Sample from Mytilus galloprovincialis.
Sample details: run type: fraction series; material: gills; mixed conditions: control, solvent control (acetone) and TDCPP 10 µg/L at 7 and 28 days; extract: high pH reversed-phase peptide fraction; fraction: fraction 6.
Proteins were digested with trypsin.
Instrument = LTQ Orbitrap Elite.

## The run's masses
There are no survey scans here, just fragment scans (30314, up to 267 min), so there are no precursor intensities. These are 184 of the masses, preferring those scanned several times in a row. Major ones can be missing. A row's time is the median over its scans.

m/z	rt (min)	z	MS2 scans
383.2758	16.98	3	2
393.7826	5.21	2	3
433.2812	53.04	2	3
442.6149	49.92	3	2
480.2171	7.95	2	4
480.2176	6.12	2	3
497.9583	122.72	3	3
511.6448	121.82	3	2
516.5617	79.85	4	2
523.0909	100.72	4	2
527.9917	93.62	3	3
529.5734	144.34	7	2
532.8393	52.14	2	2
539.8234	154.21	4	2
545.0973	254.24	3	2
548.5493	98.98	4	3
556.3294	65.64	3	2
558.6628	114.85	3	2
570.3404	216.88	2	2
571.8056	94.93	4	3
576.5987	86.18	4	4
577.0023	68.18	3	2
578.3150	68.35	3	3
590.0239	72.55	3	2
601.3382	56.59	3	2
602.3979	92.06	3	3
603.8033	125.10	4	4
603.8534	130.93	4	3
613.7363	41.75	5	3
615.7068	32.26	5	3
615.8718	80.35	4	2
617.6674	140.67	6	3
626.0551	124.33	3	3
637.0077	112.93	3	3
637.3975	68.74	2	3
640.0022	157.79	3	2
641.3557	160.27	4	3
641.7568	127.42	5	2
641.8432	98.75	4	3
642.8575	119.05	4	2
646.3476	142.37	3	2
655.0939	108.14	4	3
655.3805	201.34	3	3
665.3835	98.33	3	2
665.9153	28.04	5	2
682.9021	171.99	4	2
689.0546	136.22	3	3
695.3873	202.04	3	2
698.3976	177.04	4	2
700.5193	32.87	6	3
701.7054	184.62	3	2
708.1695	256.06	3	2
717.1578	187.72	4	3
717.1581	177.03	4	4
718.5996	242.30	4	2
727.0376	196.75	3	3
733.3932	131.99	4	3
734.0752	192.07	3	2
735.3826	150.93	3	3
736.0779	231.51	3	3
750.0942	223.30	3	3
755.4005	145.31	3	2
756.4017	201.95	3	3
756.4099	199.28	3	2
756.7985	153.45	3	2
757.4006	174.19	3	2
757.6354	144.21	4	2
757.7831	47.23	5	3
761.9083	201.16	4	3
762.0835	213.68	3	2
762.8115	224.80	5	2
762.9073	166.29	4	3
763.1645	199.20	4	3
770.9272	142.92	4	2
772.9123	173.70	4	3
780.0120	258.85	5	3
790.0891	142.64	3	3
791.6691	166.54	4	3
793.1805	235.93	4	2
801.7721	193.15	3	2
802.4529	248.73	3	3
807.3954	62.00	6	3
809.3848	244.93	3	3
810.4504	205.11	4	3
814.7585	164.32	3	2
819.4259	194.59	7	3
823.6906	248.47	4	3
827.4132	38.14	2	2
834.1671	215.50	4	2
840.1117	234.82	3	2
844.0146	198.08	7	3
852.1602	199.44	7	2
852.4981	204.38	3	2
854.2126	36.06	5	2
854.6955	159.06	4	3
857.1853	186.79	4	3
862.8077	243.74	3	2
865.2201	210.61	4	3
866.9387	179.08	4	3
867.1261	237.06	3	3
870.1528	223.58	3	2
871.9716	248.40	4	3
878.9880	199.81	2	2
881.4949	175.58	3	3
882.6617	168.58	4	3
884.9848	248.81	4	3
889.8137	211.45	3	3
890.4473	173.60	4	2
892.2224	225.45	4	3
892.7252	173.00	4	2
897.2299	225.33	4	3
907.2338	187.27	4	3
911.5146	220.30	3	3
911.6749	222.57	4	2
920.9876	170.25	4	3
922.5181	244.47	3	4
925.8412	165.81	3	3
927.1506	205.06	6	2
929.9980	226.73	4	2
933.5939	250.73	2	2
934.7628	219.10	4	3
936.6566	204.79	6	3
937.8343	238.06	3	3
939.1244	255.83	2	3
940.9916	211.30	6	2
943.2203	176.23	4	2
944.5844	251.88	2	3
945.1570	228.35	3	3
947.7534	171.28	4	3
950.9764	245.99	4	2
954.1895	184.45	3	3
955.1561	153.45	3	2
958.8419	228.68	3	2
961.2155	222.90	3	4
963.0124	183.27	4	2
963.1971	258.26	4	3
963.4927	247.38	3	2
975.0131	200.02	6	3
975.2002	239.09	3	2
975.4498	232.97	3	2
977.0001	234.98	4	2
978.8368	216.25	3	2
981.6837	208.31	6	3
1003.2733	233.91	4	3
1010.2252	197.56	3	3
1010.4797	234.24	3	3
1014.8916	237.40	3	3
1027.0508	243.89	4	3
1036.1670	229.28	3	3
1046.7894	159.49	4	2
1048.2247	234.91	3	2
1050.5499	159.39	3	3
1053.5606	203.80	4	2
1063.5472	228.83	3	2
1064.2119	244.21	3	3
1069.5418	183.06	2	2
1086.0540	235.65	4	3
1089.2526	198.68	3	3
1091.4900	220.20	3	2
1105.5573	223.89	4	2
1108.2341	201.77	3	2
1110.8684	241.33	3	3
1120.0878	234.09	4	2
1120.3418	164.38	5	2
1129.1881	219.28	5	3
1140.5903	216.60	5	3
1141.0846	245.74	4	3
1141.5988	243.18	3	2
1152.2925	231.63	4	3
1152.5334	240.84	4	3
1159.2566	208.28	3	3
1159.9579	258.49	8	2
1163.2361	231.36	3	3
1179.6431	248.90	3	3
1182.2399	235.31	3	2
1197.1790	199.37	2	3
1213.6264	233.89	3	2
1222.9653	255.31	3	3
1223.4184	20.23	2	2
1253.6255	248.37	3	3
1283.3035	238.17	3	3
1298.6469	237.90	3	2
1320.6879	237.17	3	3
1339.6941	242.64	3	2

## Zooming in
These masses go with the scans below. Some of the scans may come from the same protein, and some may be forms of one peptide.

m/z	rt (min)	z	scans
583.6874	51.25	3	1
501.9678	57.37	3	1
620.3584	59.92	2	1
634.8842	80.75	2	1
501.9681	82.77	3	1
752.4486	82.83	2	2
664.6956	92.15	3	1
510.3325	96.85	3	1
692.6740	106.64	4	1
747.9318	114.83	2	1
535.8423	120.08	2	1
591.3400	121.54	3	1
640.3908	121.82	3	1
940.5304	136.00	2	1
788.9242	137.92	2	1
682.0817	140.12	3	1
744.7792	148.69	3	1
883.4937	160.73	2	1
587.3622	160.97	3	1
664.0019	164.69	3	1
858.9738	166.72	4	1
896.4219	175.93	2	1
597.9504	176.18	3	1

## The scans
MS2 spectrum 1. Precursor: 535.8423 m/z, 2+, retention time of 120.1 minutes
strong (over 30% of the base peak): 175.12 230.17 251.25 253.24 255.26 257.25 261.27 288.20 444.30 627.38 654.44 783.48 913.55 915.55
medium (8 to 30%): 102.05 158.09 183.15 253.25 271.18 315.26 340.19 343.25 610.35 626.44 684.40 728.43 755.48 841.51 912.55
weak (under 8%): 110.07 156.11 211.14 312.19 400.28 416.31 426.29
Interpreted peaks: 102.05 is immonium E | 158.09 is y(1)-NH3 | 175.12 is y(1) | 230.17 is cleaved tag | 271.18 is y(2)-NH3 | 288.20 is y(2) | 312.19 is int. TPL | 315.26 is a(1) | 340.19 is int. PLE | 343.25 is b(1) | 416.31 is a(2) | 426.29 is b(2)-H2O | 444.30 is b(2) | 610.35 is y(5)-NH3 | 626.44 is a(4) | 627.38 is y(5) | 654.44 is b(4) | 728.43 is y(6) | 755.48 is a(5) | 783.48 is b(5)
Hits:
  (tmt)-LTPLELR (95%)

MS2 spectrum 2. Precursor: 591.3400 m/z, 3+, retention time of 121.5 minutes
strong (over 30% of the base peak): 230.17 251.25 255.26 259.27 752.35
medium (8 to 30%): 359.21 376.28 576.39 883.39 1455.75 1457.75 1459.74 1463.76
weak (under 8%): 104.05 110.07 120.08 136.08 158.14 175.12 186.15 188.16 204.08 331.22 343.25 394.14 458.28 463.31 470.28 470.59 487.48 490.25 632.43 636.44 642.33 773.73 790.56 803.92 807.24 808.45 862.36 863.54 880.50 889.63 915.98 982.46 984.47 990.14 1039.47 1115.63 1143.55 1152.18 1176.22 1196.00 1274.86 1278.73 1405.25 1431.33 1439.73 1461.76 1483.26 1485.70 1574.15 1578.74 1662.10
Interpreted peaks: 104.05 is immonium M | 120.08 is immonium F | 230.17 is cleaved tag | 331.22 is a(1) | 359.21 is b(1) | 376.28 is y(1) | 490.25 is b(2) | 752.35 is b(4) | 790.56 is y(3) | 883.39 is b(5) | 889.63 is y(4) | 982.46 is b(6)
Hits:
  (tmt)-EMFDMVGK(tmt)K(tmt) (99%)

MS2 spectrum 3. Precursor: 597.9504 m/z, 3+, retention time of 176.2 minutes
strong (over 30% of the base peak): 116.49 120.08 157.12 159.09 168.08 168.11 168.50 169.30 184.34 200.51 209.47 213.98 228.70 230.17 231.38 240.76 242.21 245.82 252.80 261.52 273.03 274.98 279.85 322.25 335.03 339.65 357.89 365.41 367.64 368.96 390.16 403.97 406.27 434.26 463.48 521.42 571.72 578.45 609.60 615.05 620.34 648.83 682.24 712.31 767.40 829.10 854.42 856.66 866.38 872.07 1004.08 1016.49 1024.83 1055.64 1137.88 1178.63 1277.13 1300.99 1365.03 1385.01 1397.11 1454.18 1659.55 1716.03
Interpreted peaks: 120.08 is immonium F | 159.09 is immonium W | 230.17 is cleaved tag | 406.27 is a(2) | 434.26 is b(2) | 620.34 is b(3) | 712.31 is y(5) | 767.40 is b(4)
Hits:
  (tmt)-GFWFSPEC(cam)EFTR (90%)

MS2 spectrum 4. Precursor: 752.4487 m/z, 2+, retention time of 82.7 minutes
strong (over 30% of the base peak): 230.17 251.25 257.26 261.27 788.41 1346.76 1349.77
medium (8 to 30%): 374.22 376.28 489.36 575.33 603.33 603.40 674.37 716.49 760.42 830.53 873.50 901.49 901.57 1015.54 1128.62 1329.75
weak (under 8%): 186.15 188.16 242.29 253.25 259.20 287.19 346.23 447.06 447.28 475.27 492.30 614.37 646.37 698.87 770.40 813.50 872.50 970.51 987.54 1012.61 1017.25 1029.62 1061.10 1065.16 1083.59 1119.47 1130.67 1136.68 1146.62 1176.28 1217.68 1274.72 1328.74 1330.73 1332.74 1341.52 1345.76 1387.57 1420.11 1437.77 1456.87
Interpreted peaks: 230.17 is cleaved tag | 259.20 is a(1) | 287.19 is b(1) | 346.23 is a(2) | 374.22 is b(2) | 376.28 is y(1) | 447.28 is a(3) | 475.27 is b(3) | 489.36 is y(2) | 575.33 is a(4) | 603.33 is b(4) | 603.40 is y(3) | 646.37 is a(5) | 674.37 is b(5) | 716.49 is y(4) | 760.42 is a(6) | 770.40 is b(6)-H2O | 788.41 is b(6) | 813.50 is y(5)-NH3 | 830.53 is y(5) | 873.50 is a(7) | 901.49 is b(7) | 901.57 is y(6) | 987.54 is a(8) | 1012.61 is y(7)-NH3 | 1015.54 is b(8) | 1029.62 is y(7) | 1128.62 is b(9) | 1130.67 is y(8)
Hits:
  (tmt)-GSTQANINLK(tmt) (99%)

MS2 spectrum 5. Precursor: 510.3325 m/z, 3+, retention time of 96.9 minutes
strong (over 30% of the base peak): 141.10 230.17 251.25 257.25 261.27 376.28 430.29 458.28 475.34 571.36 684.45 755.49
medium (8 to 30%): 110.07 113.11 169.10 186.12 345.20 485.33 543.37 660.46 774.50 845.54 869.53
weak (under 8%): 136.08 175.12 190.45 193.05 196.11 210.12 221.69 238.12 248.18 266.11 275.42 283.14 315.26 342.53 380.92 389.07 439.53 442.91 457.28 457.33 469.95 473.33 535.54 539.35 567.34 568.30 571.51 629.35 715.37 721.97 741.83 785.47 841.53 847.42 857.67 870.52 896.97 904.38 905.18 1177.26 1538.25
Interpreted peaks: 230.17 is cleaved tag | 345.20 is b(1) | 376.28 is y(1) | 430.29 is a(2) | 458.28 is b(2) | 543.37 is a(3) | 571.36 is b(3) | 684.45 is b(4) | 755.49 is b(5) | 774.50 is y(4) | 845.54 is y(5)
Hits:
  (tmt)-DLIIAERLK(tmt) (99%)

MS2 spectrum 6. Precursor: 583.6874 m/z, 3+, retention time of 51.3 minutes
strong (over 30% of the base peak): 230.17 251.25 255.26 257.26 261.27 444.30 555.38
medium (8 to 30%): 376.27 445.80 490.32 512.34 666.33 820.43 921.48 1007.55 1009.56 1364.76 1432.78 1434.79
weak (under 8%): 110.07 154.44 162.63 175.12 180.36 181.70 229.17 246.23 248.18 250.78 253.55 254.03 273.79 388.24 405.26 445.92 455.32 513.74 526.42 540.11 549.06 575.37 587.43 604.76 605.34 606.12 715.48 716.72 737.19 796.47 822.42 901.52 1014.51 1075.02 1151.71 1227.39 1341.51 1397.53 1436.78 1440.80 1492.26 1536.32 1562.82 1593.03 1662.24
Interpreted peaks: 230.17 is cleaved tag | 376.27 is y(1) | 490.32 is y(2) | 587.43 is b(1) | 605.34 is y(3) | 715.48 is b(2) | 820.43 is y(5) | 921.48 is y(6)
Hits:
  (tmt)-K(tmt)QITSQDNK(tmt) (90%)

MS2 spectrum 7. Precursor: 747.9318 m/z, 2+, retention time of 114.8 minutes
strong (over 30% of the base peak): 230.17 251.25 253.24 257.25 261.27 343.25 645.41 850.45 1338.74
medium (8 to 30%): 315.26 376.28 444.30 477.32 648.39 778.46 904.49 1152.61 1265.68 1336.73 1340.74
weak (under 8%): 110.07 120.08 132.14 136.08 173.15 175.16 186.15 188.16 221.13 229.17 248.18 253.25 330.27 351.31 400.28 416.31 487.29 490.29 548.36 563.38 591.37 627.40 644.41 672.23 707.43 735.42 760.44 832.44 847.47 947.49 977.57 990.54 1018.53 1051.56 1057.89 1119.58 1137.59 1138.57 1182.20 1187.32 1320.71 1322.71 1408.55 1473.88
Interpreted peaks: 120.08 is immonium F | 230.17 is cleaved tag | 315.26 is a(1) | 343.25 is b(1) | 376.28 is y(1) | 416.31 is a(2) | 444.30 is b(2) | 477.32 is y(2) | 548.36 is y(3) | 563.38 is a(3) | 591.37 is b(3) | 627.40 is y(4)-H2O | 645.41 is y(4) | 648.39 is b(4) | 707.43 is a(5) | 735.42 is b(5) | 760.44 is y(5) | 832.44 is b(6)-H2O | 847.47 is y(6) | 850.45 is b(6) | 904.49 is y(7) | 947.49 is b(7) | 990.54 is a(8) | 1018.53 is b(8) | 1051.56 is y(8) | 1119.58 is b(9) | 1152.61 is y(9)
Hits:
  (tmt)-LTFGSDPATK(tmt) (99%)

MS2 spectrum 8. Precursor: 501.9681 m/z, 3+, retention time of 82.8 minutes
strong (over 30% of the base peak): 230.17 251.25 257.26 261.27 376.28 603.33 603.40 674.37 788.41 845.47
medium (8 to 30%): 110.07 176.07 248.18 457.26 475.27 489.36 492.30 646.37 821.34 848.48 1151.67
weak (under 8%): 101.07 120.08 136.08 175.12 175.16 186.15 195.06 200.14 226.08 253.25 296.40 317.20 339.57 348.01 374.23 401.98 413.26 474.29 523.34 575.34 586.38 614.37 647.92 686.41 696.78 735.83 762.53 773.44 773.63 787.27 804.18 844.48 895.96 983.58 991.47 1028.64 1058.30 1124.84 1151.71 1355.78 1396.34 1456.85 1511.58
Same neutral mass as scan 4, in a different charge state and at about the same time. The peaks in common include scan 4's b(2), b(3), b(4), b(5), b(6), y(1), y(2) and y(3).
Interpreted peaks: 101.07 is immonium Q | 230.17 is cleaved tag | 374.23 is b(2) | 376.28 is y(1) | 457.26 is b(3)-H2O | 475.27 is b(3) | 489.36 is y(2) | 575.34 is a(4) | 586.38 is y(3)-NH3 | 603.33 is b(4) | 603.40 is y(3) | 646.37 is a(5) | 674.37 is b(5) | 788.41 is b(6)
Hits:
  (tmt)-GSTQANINLK(tmt) (99%)

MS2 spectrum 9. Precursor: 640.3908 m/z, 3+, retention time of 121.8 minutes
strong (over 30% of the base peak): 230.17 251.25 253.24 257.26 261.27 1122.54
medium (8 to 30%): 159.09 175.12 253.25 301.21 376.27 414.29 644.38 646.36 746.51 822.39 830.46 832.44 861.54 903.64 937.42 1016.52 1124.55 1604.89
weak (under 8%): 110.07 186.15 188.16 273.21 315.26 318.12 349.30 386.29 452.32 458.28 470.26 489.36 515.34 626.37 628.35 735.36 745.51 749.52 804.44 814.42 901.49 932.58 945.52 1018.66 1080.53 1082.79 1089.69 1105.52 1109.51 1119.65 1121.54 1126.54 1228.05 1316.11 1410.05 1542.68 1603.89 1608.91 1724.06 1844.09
Interpreted peaks: 159.09 is immonium W | 230.17 is cleaved tag | 273.21 is a(1) | 301.21 is b(1) | 376.27 is y(1) | 386.29 is a(2) | 414.29 is b(2) | 452.32 is y(4) 2+ | 489.36 is y(2) | 515.34 is b(3) | 626.37 is b(4)-H2O | 644.38 is b(4) | 830.46 is b(5) | 901.49 is b(6) | 903.64 is y(4) | 1016.52 is b(7) | 1018.66 is y(5) | 1089.69 is y(6)
Hits:
  (tmt)-AITEWAN(deam)GK(tmt)LK(tmt) (99%)

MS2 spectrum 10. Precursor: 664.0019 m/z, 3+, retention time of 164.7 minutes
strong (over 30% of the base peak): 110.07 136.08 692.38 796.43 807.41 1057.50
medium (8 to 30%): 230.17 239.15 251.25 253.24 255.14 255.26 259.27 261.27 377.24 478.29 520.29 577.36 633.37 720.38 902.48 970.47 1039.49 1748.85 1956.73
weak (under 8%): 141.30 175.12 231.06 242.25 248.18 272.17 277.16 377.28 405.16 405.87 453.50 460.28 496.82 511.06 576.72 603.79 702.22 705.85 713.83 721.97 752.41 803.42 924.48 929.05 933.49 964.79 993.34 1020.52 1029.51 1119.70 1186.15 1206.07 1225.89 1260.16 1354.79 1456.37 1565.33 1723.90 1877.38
Interpreted peaks: 110.07 is immonium H | 136.08 is immonium Y | 175.12 is y(1) | 230.17 is cleaved tag | 231.06 is int. DD | 255.14 is y(2)-NH3 | 272.17 is y(2) | 277.16 is int. YL | 377.24 is b(1) | 460.28 is b(2)-H2O | 478.29 is b(2) | 520.29 is y(4) | 577.36 is b(3) | 633.37 is y(5) | 692.38 is b(4) | 796.43 is y(6) | 807.41 is b(5) | 933.49 is y(7) | 970.47 is b(6) | 1020.52 is y(8) | 1029.51 is a(7) | 1039.49 is b(7)-H2O | 1057.50 is b(7)
Hits:
  (tmt)-FTVDDYSHYLFTPR (99%)

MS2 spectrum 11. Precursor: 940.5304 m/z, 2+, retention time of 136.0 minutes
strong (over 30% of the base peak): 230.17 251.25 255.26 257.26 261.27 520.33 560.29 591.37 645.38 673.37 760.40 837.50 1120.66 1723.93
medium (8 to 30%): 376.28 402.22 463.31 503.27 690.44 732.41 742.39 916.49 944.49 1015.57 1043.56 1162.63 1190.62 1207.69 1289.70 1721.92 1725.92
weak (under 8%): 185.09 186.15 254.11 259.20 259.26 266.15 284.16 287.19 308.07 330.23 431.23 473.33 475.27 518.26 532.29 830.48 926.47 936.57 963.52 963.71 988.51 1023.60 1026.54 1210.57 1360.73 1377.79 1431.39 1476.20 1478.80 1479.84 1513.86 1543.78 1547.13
Interpreted peaks: 185.09 is int. SP | 230.17 is cleaved tag | 259.20 is a(1) | 266.15 is int. PSV-H2O | 284.16 is int. PSV | 287.19 is b(1) | 376.28 is y(1) | 402.22 is b(2) | 431.23 is int. PSVF | 463.31 is y(2) | 475.27 is a(3) | 503.27 is b(3) | 520.33 is y(3) | 532.29 is a(4) | 560.29 is b(4) | 591.37 is y(4) | 645.38 is a(5) | 673.37 is b(5) | 690.44 is y(5) | 732.41 is a(6) | 742.39 is b(6)-H2O | 760.40 is b(6) | 837.50 is y(6) | 916.49 is a(8) | 926.47 is b(8)-H2O | 936.57 is y(7) | 944.49 is b(8) | 1015.57 is a(9) | 1023.60 is y(8) | 1043.56 is b(9) | 1120.66 is y(9) | 1162.63 is a(10) | 1190.62 is b(10) | 1207.69 is y(10) | 1289.70 is b(11) | 1360.73 is b(12) | 1377.79 is y(12)
Hits:
  (tmt)-GDTGISPSVFVAGSK(tmt) (99%)

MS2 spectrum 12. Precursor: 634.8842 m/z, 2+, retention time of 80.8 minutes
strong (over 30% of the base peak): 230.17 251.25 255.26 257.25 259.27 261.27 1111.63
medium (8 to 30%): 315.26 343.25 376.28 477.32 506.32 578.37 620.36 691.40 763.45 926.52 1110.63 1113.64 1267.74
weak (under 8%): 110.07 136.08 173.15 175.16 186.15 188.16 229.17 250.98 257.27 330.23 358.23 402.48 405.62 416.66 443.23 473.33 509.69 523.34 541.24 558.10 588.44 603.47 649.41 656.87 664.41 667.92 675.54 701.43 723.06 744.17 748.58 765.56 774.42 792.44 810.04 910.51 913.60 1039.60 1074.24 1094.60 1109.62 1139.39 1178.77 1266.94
Interpreted peaks: 136.08 is immonium Y | 230.17 is cleaved tag | 315.26 is a(1) | 343.25 is b(1) | 376.28 is y(1) | 477.32 is y(2) | 506.32 is b(2) | 578.37 is y(3) | 620.36 is b(3) | 649.41 is y(4) | 691.40 is b(4) | 763.45 is y(5) | 792.44 is b(5) | 926.52 is y(6)
Hits:
  (tmt)-LYNATTK(tmt) (99%)

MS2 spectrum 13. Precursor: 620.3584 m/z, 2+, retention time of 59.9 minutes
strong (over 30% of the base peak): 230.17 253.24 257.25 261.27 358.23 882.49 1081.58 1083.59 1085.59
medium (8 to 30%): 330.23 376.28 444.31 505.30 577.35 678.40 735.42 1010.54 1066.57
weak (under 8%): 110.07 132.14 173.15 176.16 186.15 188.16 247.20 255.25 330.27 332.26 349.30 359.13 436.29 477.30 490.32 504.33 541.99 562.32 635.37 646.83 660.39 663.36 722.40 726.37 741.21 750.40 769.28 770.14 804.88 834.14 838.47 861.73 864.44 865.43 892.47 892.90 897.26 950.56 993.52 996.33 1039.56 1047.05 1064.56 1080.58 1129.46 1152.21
Interpreted peaks: 230.17 is cleaved tag | 330.23 is a(1) | 358.23 is b(1) | 376.28 is y(1) | 477.30 is a(2) | 490.32 is y(2) | 505.30 is b(2) | 562.32 is b(3) | 577.35 is y(3) | 635.37 is a(4) | 660.39 is y(4)-H2O | 663.36 is b(4) | 678.40 is y(4) | 722.40 is a(5) | 735.42 is y(5) | 750.40 is b(5) | 864.44 is b(6) | 882.49 is y(6)
Hits:
  (tmt)-QFGTSNK(tmt) (99%)

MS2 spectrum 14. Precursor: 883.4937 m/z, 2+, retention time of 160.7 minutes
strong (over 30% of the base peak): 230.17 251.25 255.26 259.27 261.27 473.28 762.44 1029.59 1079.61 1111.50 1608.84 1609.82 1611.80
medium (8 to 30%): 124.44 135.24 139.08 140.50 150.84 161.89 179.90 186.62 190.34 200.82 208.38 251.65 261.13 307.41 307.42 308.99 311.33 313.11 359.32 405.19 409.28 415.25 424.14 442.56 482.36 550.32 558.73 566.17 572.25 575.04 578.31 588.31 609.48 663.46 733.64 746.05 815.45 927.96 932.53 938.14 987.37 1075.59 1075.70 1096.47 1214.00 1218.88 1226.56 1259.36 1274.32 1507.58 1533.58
Interpreted peaks: 230.17 is cleaved tag | 415.25 is b(2) | 473.28 is y(4) | 550.32 is a(3) | 578.31 is b(3) | 588.31 is y(5) | 762.44 is b(5) | 932.53 is b(7) | 1075.59 is y(10) | 1079.61 is b(8)
Hits:
  (tmt)-GQYIAIGFVN(deam)GQLR (35%)
  something else (65%)

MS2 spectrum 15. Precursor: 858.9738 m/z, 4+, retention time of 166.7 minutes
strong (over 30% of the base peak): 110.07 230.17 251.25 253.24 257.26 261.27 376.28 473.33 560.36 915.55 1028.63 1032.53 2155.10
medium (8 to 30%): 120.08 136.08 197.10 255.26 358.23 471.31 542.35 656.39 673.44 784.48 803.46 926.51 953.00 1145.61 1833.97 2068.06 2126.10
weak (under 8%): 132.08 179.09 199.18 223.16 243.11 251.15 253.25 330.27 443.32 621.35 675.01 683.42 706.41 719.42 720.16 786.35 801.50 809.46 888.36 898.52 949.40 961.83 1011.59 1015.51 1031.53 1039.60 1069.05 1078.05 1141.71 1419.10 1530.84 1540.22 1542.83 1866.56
Interpreted peaks: 110.07 is immonium H | 120.08 is immonium F | 136.08 is immonium Y | 223.16 is int. HL-CO | 230.17 is cleaved tag | 243.11 is int. NQ | 251.15 is int. HL | 358.23 is b(1) | 376.28 is y(1) | 443.32 is a(2) | 471.31 is b(2) | 473.33 is y(2) | 542.35 is b(3) | 560.36 is y(3) | 656.39 is b(4) | 673.44 is y(4) | 784.48 is y(5)-NH3 | 801.50 is y(5) | 803.46 is b(5) | 809.46 is b(11) 2+ | 898.52 is y(6)-NH3 | 915.55 is y(6) | 953.00 is b(14) 2+ | 1011.59 is y(7)-NH3 | 1015.51 is b(8)-NH3 | 1028.63 is y(7) | 1032.53 is b(8) | 1069.05 is b(16)-H2O 2+ | 1078.05 is b(16) 2+ | 1141.71 is y(8) | 1145.61 is b(9) | 1833.97 is b(13) | 2068.06 is b(15) | 2155.10 is b(16)
Hits:
  (tmt)-QIANFGGDIK(tmt)DSEAYSHLLNQISPK(tmt) (99%)

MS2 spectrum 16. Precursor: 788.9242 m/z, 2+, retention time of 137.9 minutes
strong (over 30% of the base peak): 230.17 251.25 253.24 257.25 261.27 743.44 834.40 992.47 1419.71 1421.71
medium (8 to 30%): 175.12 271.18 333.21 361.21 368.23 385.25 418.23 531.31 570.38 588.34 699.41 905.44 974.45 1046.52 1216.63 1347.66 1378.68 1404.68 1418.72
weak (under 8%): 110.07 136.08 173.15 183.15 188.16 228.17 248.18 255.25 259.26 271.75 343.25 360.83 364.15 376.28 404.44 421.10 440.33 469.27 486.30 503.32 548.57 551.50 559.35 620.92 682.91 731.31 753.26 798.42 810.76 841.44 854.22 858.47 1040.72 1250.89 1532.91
Interpreted peaks: 175.12 is y(1) | 230.17 is cleaved tag | 271.18 is y(2)-NH3 | 333.21 is a(1) | 361.21 is b(1) | 368.23 is y(3)-NH3 | 385.25 is y(3) | 418.23 is b(2) | 469.27 is y(4)-NH3 | 486.30 is y(4) | 503.32 is a(3) | 531.31 is b(3) | 588.34 is b(4) | 743.44 is y(7) | 834.40 is b(6) | 841.44 is y(8)-NH3 | 858.47 is y(8) | 905.44 is b(7) | 974.45 is b(8)-H2O | 992.47 is b(8) | 1046.52 is y(10) | 1216.63 is y(12)
Hits:
  (tmt)-MGIGMDASVTPLR (99%)

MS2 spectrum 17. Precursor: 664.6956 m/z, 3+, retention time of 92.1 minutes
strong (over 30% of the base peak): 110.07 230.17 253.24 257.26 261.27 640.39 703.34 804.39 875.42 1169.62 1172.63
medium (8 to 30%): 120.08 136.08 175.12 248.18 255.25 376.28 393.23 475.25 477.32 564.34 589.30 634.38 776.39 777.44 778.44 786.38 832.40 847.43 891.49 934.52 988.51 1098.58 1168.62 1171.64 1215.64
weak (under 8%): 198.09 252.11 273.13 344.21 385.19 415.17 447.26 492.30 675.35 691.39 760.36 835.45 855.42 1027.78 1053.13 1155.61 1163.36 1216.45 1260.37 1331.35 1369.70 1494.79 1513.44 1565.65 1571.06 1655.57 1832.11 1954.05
Interpreted peaks: 110.07 is immonium H | 136.08 is immonium Y | 230.17 is cleaved tag | 344.21 is b(2) | 376.28 is y(1) | 415.17 is int. NHY | 447.26 is a(3) | 475.25 is b(3) | 477.32 is y(2) | 589.30 is b(4) | 640.39 is y(3) | 675.35 is a(5) | 703.34 is b(5) | 776.39 is a(6) | 777.44 is y(4) | 786.38 is b(6)-H2O | 804.39 is b(6) | 847.43 is a(7) | 875.42 is b(7) | 891.49 is y(5) | 988.51 is b(8) | 1215.64 is b(10)
Hits:
  (tmt)-GGMNNTALINHYTK(tmt) (99%)

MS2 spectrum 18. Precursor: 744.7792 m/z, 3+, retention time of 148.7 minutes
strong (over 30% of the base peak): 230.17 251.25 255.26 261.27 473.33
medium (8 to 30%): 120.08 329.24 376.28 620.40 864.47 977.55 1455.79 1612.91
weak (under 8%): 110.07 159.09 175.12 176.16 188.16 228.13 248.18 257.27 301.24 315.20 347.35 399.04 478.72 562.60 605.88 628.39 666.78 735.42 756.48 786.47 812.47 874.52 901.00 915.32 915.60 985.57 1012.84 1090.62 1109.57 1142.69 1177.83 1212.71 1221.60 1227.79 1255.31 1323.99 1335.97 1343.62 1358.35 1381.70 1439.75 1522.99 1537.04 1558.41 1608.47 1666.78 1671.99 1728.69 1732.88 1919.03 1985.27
Interpreted peaks: 120.08 is immonium F | 230.17 is cleaved tag | 301.24 is a(1) | 329.24 is b(1) | 376.28 is y(1) | 473.33 is y(2) | 620.40 is y(3) | 628.39 is b(7) 2+ | 735.42 is y(4) | 864.47 is y(5) | 977.55 is y(6) | 1090.62 is y(7) | 1142.69 is b(6) | 1612.91 is b(10)
Hits:
  (tmt)-VLK(tmt)DNNLIEDFPK(tmt) (99%)

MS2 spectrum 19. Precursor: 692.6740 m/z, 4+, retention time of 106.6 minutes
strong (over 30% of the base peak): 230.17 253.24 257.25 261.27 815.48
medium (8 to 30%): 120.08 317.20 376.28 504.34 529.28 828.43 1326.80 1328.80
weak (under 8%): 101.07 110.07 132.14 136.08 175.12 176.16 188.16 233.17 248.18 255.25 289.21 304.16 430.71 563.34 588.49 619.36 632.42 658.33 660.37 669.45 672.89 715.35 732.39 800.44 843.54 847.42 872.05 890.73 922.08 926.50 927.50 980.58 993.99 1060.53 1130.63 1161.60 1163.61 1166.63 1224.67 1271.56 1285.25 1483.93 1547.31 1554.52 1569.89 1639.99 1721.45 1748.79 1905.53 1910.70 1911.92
Interpreted peaks: 101.07 is immonium Q | 230.17 is cleaved tag | 289.21 is a(1) | 317.20 is b(1) | 376.28 is y(1) | 504.34 is y(2) | 529.28 is b(3) | 619.36 is y(3) | 658.33 is b(4) | 715.35 is b(5) | 800.44 is a(6) | 815.48 is y(5) | 828.43 is b(6) | 927.50 is b(7) | 1483.93 is y(9)
Hits:
  (tmt)-SPDEGLVK(tmt)PITK(tmt)PVDQK(tmt) (99%)

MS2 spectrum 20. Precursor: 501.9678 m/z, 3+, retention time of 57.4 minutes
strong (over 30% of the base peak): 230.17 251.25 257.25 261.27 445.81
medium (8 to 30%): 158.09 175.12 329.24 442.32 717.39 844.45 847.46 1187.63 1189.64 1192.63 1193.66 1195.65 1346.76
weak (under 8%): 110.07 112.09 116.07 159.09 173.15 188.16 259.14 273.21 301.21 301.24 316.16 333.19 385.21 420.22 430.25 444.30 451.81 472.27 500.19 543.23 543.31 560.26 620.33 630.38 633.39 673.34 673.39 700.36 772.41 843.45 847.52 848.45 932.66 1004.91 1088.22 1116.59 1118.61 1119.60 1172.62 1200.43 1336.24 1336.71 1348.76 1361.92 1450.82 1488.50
Interpreted peaks: 112.09 is immonium R-NH3 | 158.09 is y(1)-NH3 | 175.12 is y(1) | 230.17 is cleaved tag | 259.14 is y(2)-NH3 | 273.21 is a(1) | 301.21 is b(1) | 316.16 is y(3)-NH3 | 333.19 is y(3) | 420.22 is y(4) | 430.25 is b(2) | 620.33 is y(6) | 700.36 is y(7)-NH3 | 717.39 is y(7)
Hits:
  (tmt)-AEK(tmt)PSLSGTR (90%)

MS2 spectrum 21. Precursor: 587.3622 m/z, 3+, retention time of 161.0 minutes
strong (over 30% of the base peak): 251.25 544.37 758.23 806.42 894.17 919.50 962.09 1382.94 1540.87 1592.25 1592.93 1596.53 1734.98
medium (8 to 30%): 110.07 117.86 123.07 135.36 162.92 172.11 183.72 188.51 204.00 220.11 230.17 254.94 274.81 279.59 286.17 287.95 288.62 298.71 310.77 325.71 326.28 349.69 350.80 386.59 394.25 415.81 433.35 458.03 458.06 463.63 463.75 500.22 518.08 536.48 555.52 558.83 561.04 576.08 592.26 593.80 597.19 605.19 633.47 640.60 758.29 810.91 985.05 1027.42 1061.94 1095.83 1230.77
Interpreted peaks: 230.17 is cleaved tag | 544.37 is y(3) | 806.42 is b(5) | 919.50 is b(6)
Hits:
  (tmt)-QVEGYILALPAK(tmt) (90%)

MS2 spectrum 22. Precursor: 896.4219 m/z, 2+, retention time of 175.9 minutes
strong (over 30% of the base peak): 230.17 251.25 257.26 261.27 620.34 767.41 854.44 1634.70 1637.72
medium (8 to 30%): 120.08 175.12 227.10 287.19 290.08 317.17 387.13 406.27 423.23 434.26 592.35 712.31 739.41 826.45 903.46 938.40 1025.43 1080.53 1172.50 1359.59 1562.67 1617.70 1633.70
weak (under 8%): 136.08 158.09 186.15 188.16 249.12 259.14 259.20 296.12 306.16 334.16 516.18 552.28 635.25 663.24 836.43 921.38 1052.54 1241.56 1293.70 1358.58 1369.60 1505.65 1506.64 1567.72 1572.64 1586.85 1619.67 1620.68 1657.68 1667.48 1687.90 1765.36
Same neutral mass as scan 3, in a different charge state and at about the same time. Recurring here: that scan's b(2), b(3), b(4) and y(5).
Interpreted peaks: 120.08 is immonium F | 158.09 is y(1)-NH3 | 175.12 is y(1) | 227.10 is int. PE | 230.17 is cleaved tag | 249.12 is int. FT | 259.14 is y(2)-NH3 | 259.20 is a(1) | 287.19 is b(1) | 290.08 is int. EC(cam) | 306.16 is int. FW-CO | 334.16 is int. FW | 387.13 is int. PEC(cam) | 406.27 is a(2) | 423.23 is y(3) | 434.26 is b(2) | 516.18 is int. PEC(cam)E | 552.28 is y(4) | 592.35 is a(3) | 620.34 is b(3) | 663.24 is int. PEC(cam)EF | 712.31 is y(5) | 739.41 is a(4) | 767.41 is b(4) | 826.45 is a(5) | 836.43 is b(5)-H2O | 854.44 is b(5) | 921.38 is y(7)-NH3 | 938.40 is y(7) | 1025.43 is y(8) | 1052.54 is a(7) | 1080.53 is b(7) | 1172.50 is y(9) | 1358.58 is y(10) | 1359.59 is y(10) M+1 | 1369.60 is b(9) | 1505.65 is y(11) | 1506.64 is y(11) M+1
Hits:
  (tmt)-GFWFSPEC(cam)EFTR (99%)

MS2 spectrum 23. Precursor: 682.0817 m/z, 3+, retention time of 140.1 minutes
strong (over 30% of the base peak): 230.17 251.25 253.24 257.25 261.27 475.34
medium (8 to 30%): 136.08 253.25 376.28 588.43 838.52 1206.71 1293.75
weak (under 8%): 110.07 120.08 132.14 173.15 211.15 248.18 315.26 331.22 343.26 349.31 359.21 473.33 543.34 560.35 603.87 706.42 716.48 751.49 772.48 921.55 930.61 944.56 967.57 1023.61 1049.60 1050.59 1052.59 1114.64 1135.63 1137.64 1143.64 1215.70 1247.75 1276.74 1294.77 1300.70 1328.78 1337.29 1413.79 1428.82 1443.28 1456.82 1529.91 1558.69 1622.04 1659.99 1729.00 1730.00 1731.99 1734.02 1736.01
Interpreted peaks: 120.08 is immonium F | 136.08 is immonium Y | 230.17 is cleaved tag | 331.22 is a(1) | 359.21 is b(1) | 376.28 is y(1) | 475.34 is y(2) | 588.43 is y(3) | 603.87 is b(6) 2+ | 716.48 is b(2) | 751.49 is y(4) | 838.52 is y(5) | 930.61 is b(4) | 967.57 is y(6) | 1114.64 is y(7) | 1206.71 is b(6) | 1215.70 is y(8) | 1276.74 is b(7)-NH3 | 1293.75 is b(7) | 1328.78 is y(9) | 1428.82 is a(8) | 1456.82 is b(8)
Hits:
  (tmt)-EK(tmt)LTFESYIVK(tmt) (99%)

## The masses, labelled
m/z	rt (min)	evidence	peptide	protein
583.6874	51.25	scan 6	(tmt)-K(tmt)QITSQDNK(tmt)	RNA polymerase II-associated protein 3 (A0A8B6EM80)
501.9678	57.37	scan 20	(tmt)-AEK(tmt)PSLSGTR	W2 domain-containing protein (A0A8B6D9H8)
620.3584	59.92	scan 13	(tmt)-QFGTSNK(tmt)	3'-phosphoadenosine 5'-phosphosulfate synthase (A0A8B6E9E5)
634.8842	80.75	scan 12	(tmt)-LYNATTK(tmt)	Cilia- and flagella-associated protein 251 (A0A8B6G643)
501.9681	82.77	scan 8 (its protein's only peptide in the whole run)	(tmt)-GSTQANINLK(tmt)	Limbic system-associated membrane protein (A0A8B6F200) (rests on one peptide)
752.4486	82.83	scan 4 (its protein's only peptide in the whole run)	(tmt)-GSTQANINLK(tmt)	Limbic system-associated membrane protein (A0A8B6F200) (rests on one peptide)
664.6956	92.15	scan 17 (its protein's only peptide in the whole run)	(tmt)-GGMNNTALINHYTK(tmt)	4-hydroxy-2-oxoglutarate aldolase, mitochondrial (A0A8B6FW84) (rests on one peptide)
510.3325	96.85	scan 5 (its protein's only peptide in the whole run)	(tmt)-DLIIAERLK(tmt)	DDE-1 domain-containing protein (A0A8B6EM43) (rests on one peptide)
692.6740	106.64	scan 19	(tmt)-SPDEGLVK(tmt)PITK(tmt)PVDQK(tmt)	RNA polymerase II-associated protein 3 (A0A8B6EM80)
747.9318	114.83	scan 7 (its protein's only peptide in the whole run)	(tmt)-LTFGSDPATK(tmt)	THAP4-like heme-binding domain-containing protein (A0A8B6FBS2) (rests on one peptide)
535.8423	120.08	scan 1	(tmt)-LTPLELR	3'-phosphoadenosine 5'-phosphosulfate synthase (A0A8B6E9E5)
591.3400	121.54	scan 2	(tmt)-EMFDMVGK(tmt)K(tmt)	Uncharacterized protein (A0A8B6H8Q8)
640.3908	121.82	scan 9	(tmt)-AITEWAN(deam)GK(tmt)LK(tmt)	Plastin-3 (A0A8B6C763)
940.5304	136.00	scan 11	(tmt)-GDTGISPSVFVAGSK(tmt)	Mitochondrial carrier (A0A8B6CZS1)
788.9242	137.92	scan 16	(tmt)-MGIGMDASVTPLR	Selenide, water dikinase (A0A8B6EP28)
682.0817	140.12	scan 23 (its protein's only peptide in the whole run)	(tmt)-EK(tmt)LTFESYIVK(tmt)	Cyclic nucleotide-binding domain-containing protein (A0A8B6H511) (rests on one peptide)
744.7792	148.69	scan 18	(tmt)-VLK(tmt)DNNLIEDFPK(tmt)	Uncharacterized protein (A0A8B6H8Q8)
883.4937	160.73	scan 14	(tmt)-GQYIAIGFVN(deam)GQLR (only a guess)	Cilia- and flagella-associated protein 251 (A0A8B6G643), if the peptide is right
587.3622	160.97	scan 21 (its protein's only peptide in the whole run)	(tmt)-QVEGYILALPAK(tmt)	Sphingosine-1-phosphate lyase 1 (A0A8B6EIK1) (rests on one peptide)
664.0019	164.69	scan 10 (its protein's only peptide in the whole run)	(tmt)-FTVDDYSHYLFTPR	Cytoplasmic dynein 2 heavy chain 1 (A0A8B6GUP3) (rests on one peptide)
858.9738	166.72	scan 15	(tmt)-QIANFGGDIK(tmt)DSEAYSHLLNQISPK(tmt)	Plastin-3 (A0A8B6C763)
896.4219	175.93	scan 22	(tmt)-GFWFSPEC(cam)EFTR	Argininosuccinate synthase (A0A8B6HSX4)
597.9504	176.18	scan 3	(tmt)-GFWFSPEC(cam)EFTR	Argininosuccinate synthase (A0A8B6HSX4)

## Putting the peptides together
- Scans 1 and 13: 2 peptides of 3'-phosphoadenosine 5'-phosphosulfate synthase (MGAL_10B045883, A0A8B6E9E5). These scans cover residues 344-350 and 387-393 of its 612 residues.
- Scans 2 and 18: 2 peptides of Uncharacterized protein (MGAL_10B024051, A0A8B6H8Q8). These scans cover residues 62-74 and 96-104 of its 326 residues.
- Scans 6 and 19: 2 peptides of RNA polymerase II-associated protein 3 (MGAL_10B056640, A0A8B6EM80). These scans cover residues 259-275 and 312-320 of its 506 residues.
- Scans 9 and 15: 2 peptides of Plastin-3 (MGAL_10B016256, A0A8B6C763). These scans cover residues 287-311 and 512-522 of its 623 residues.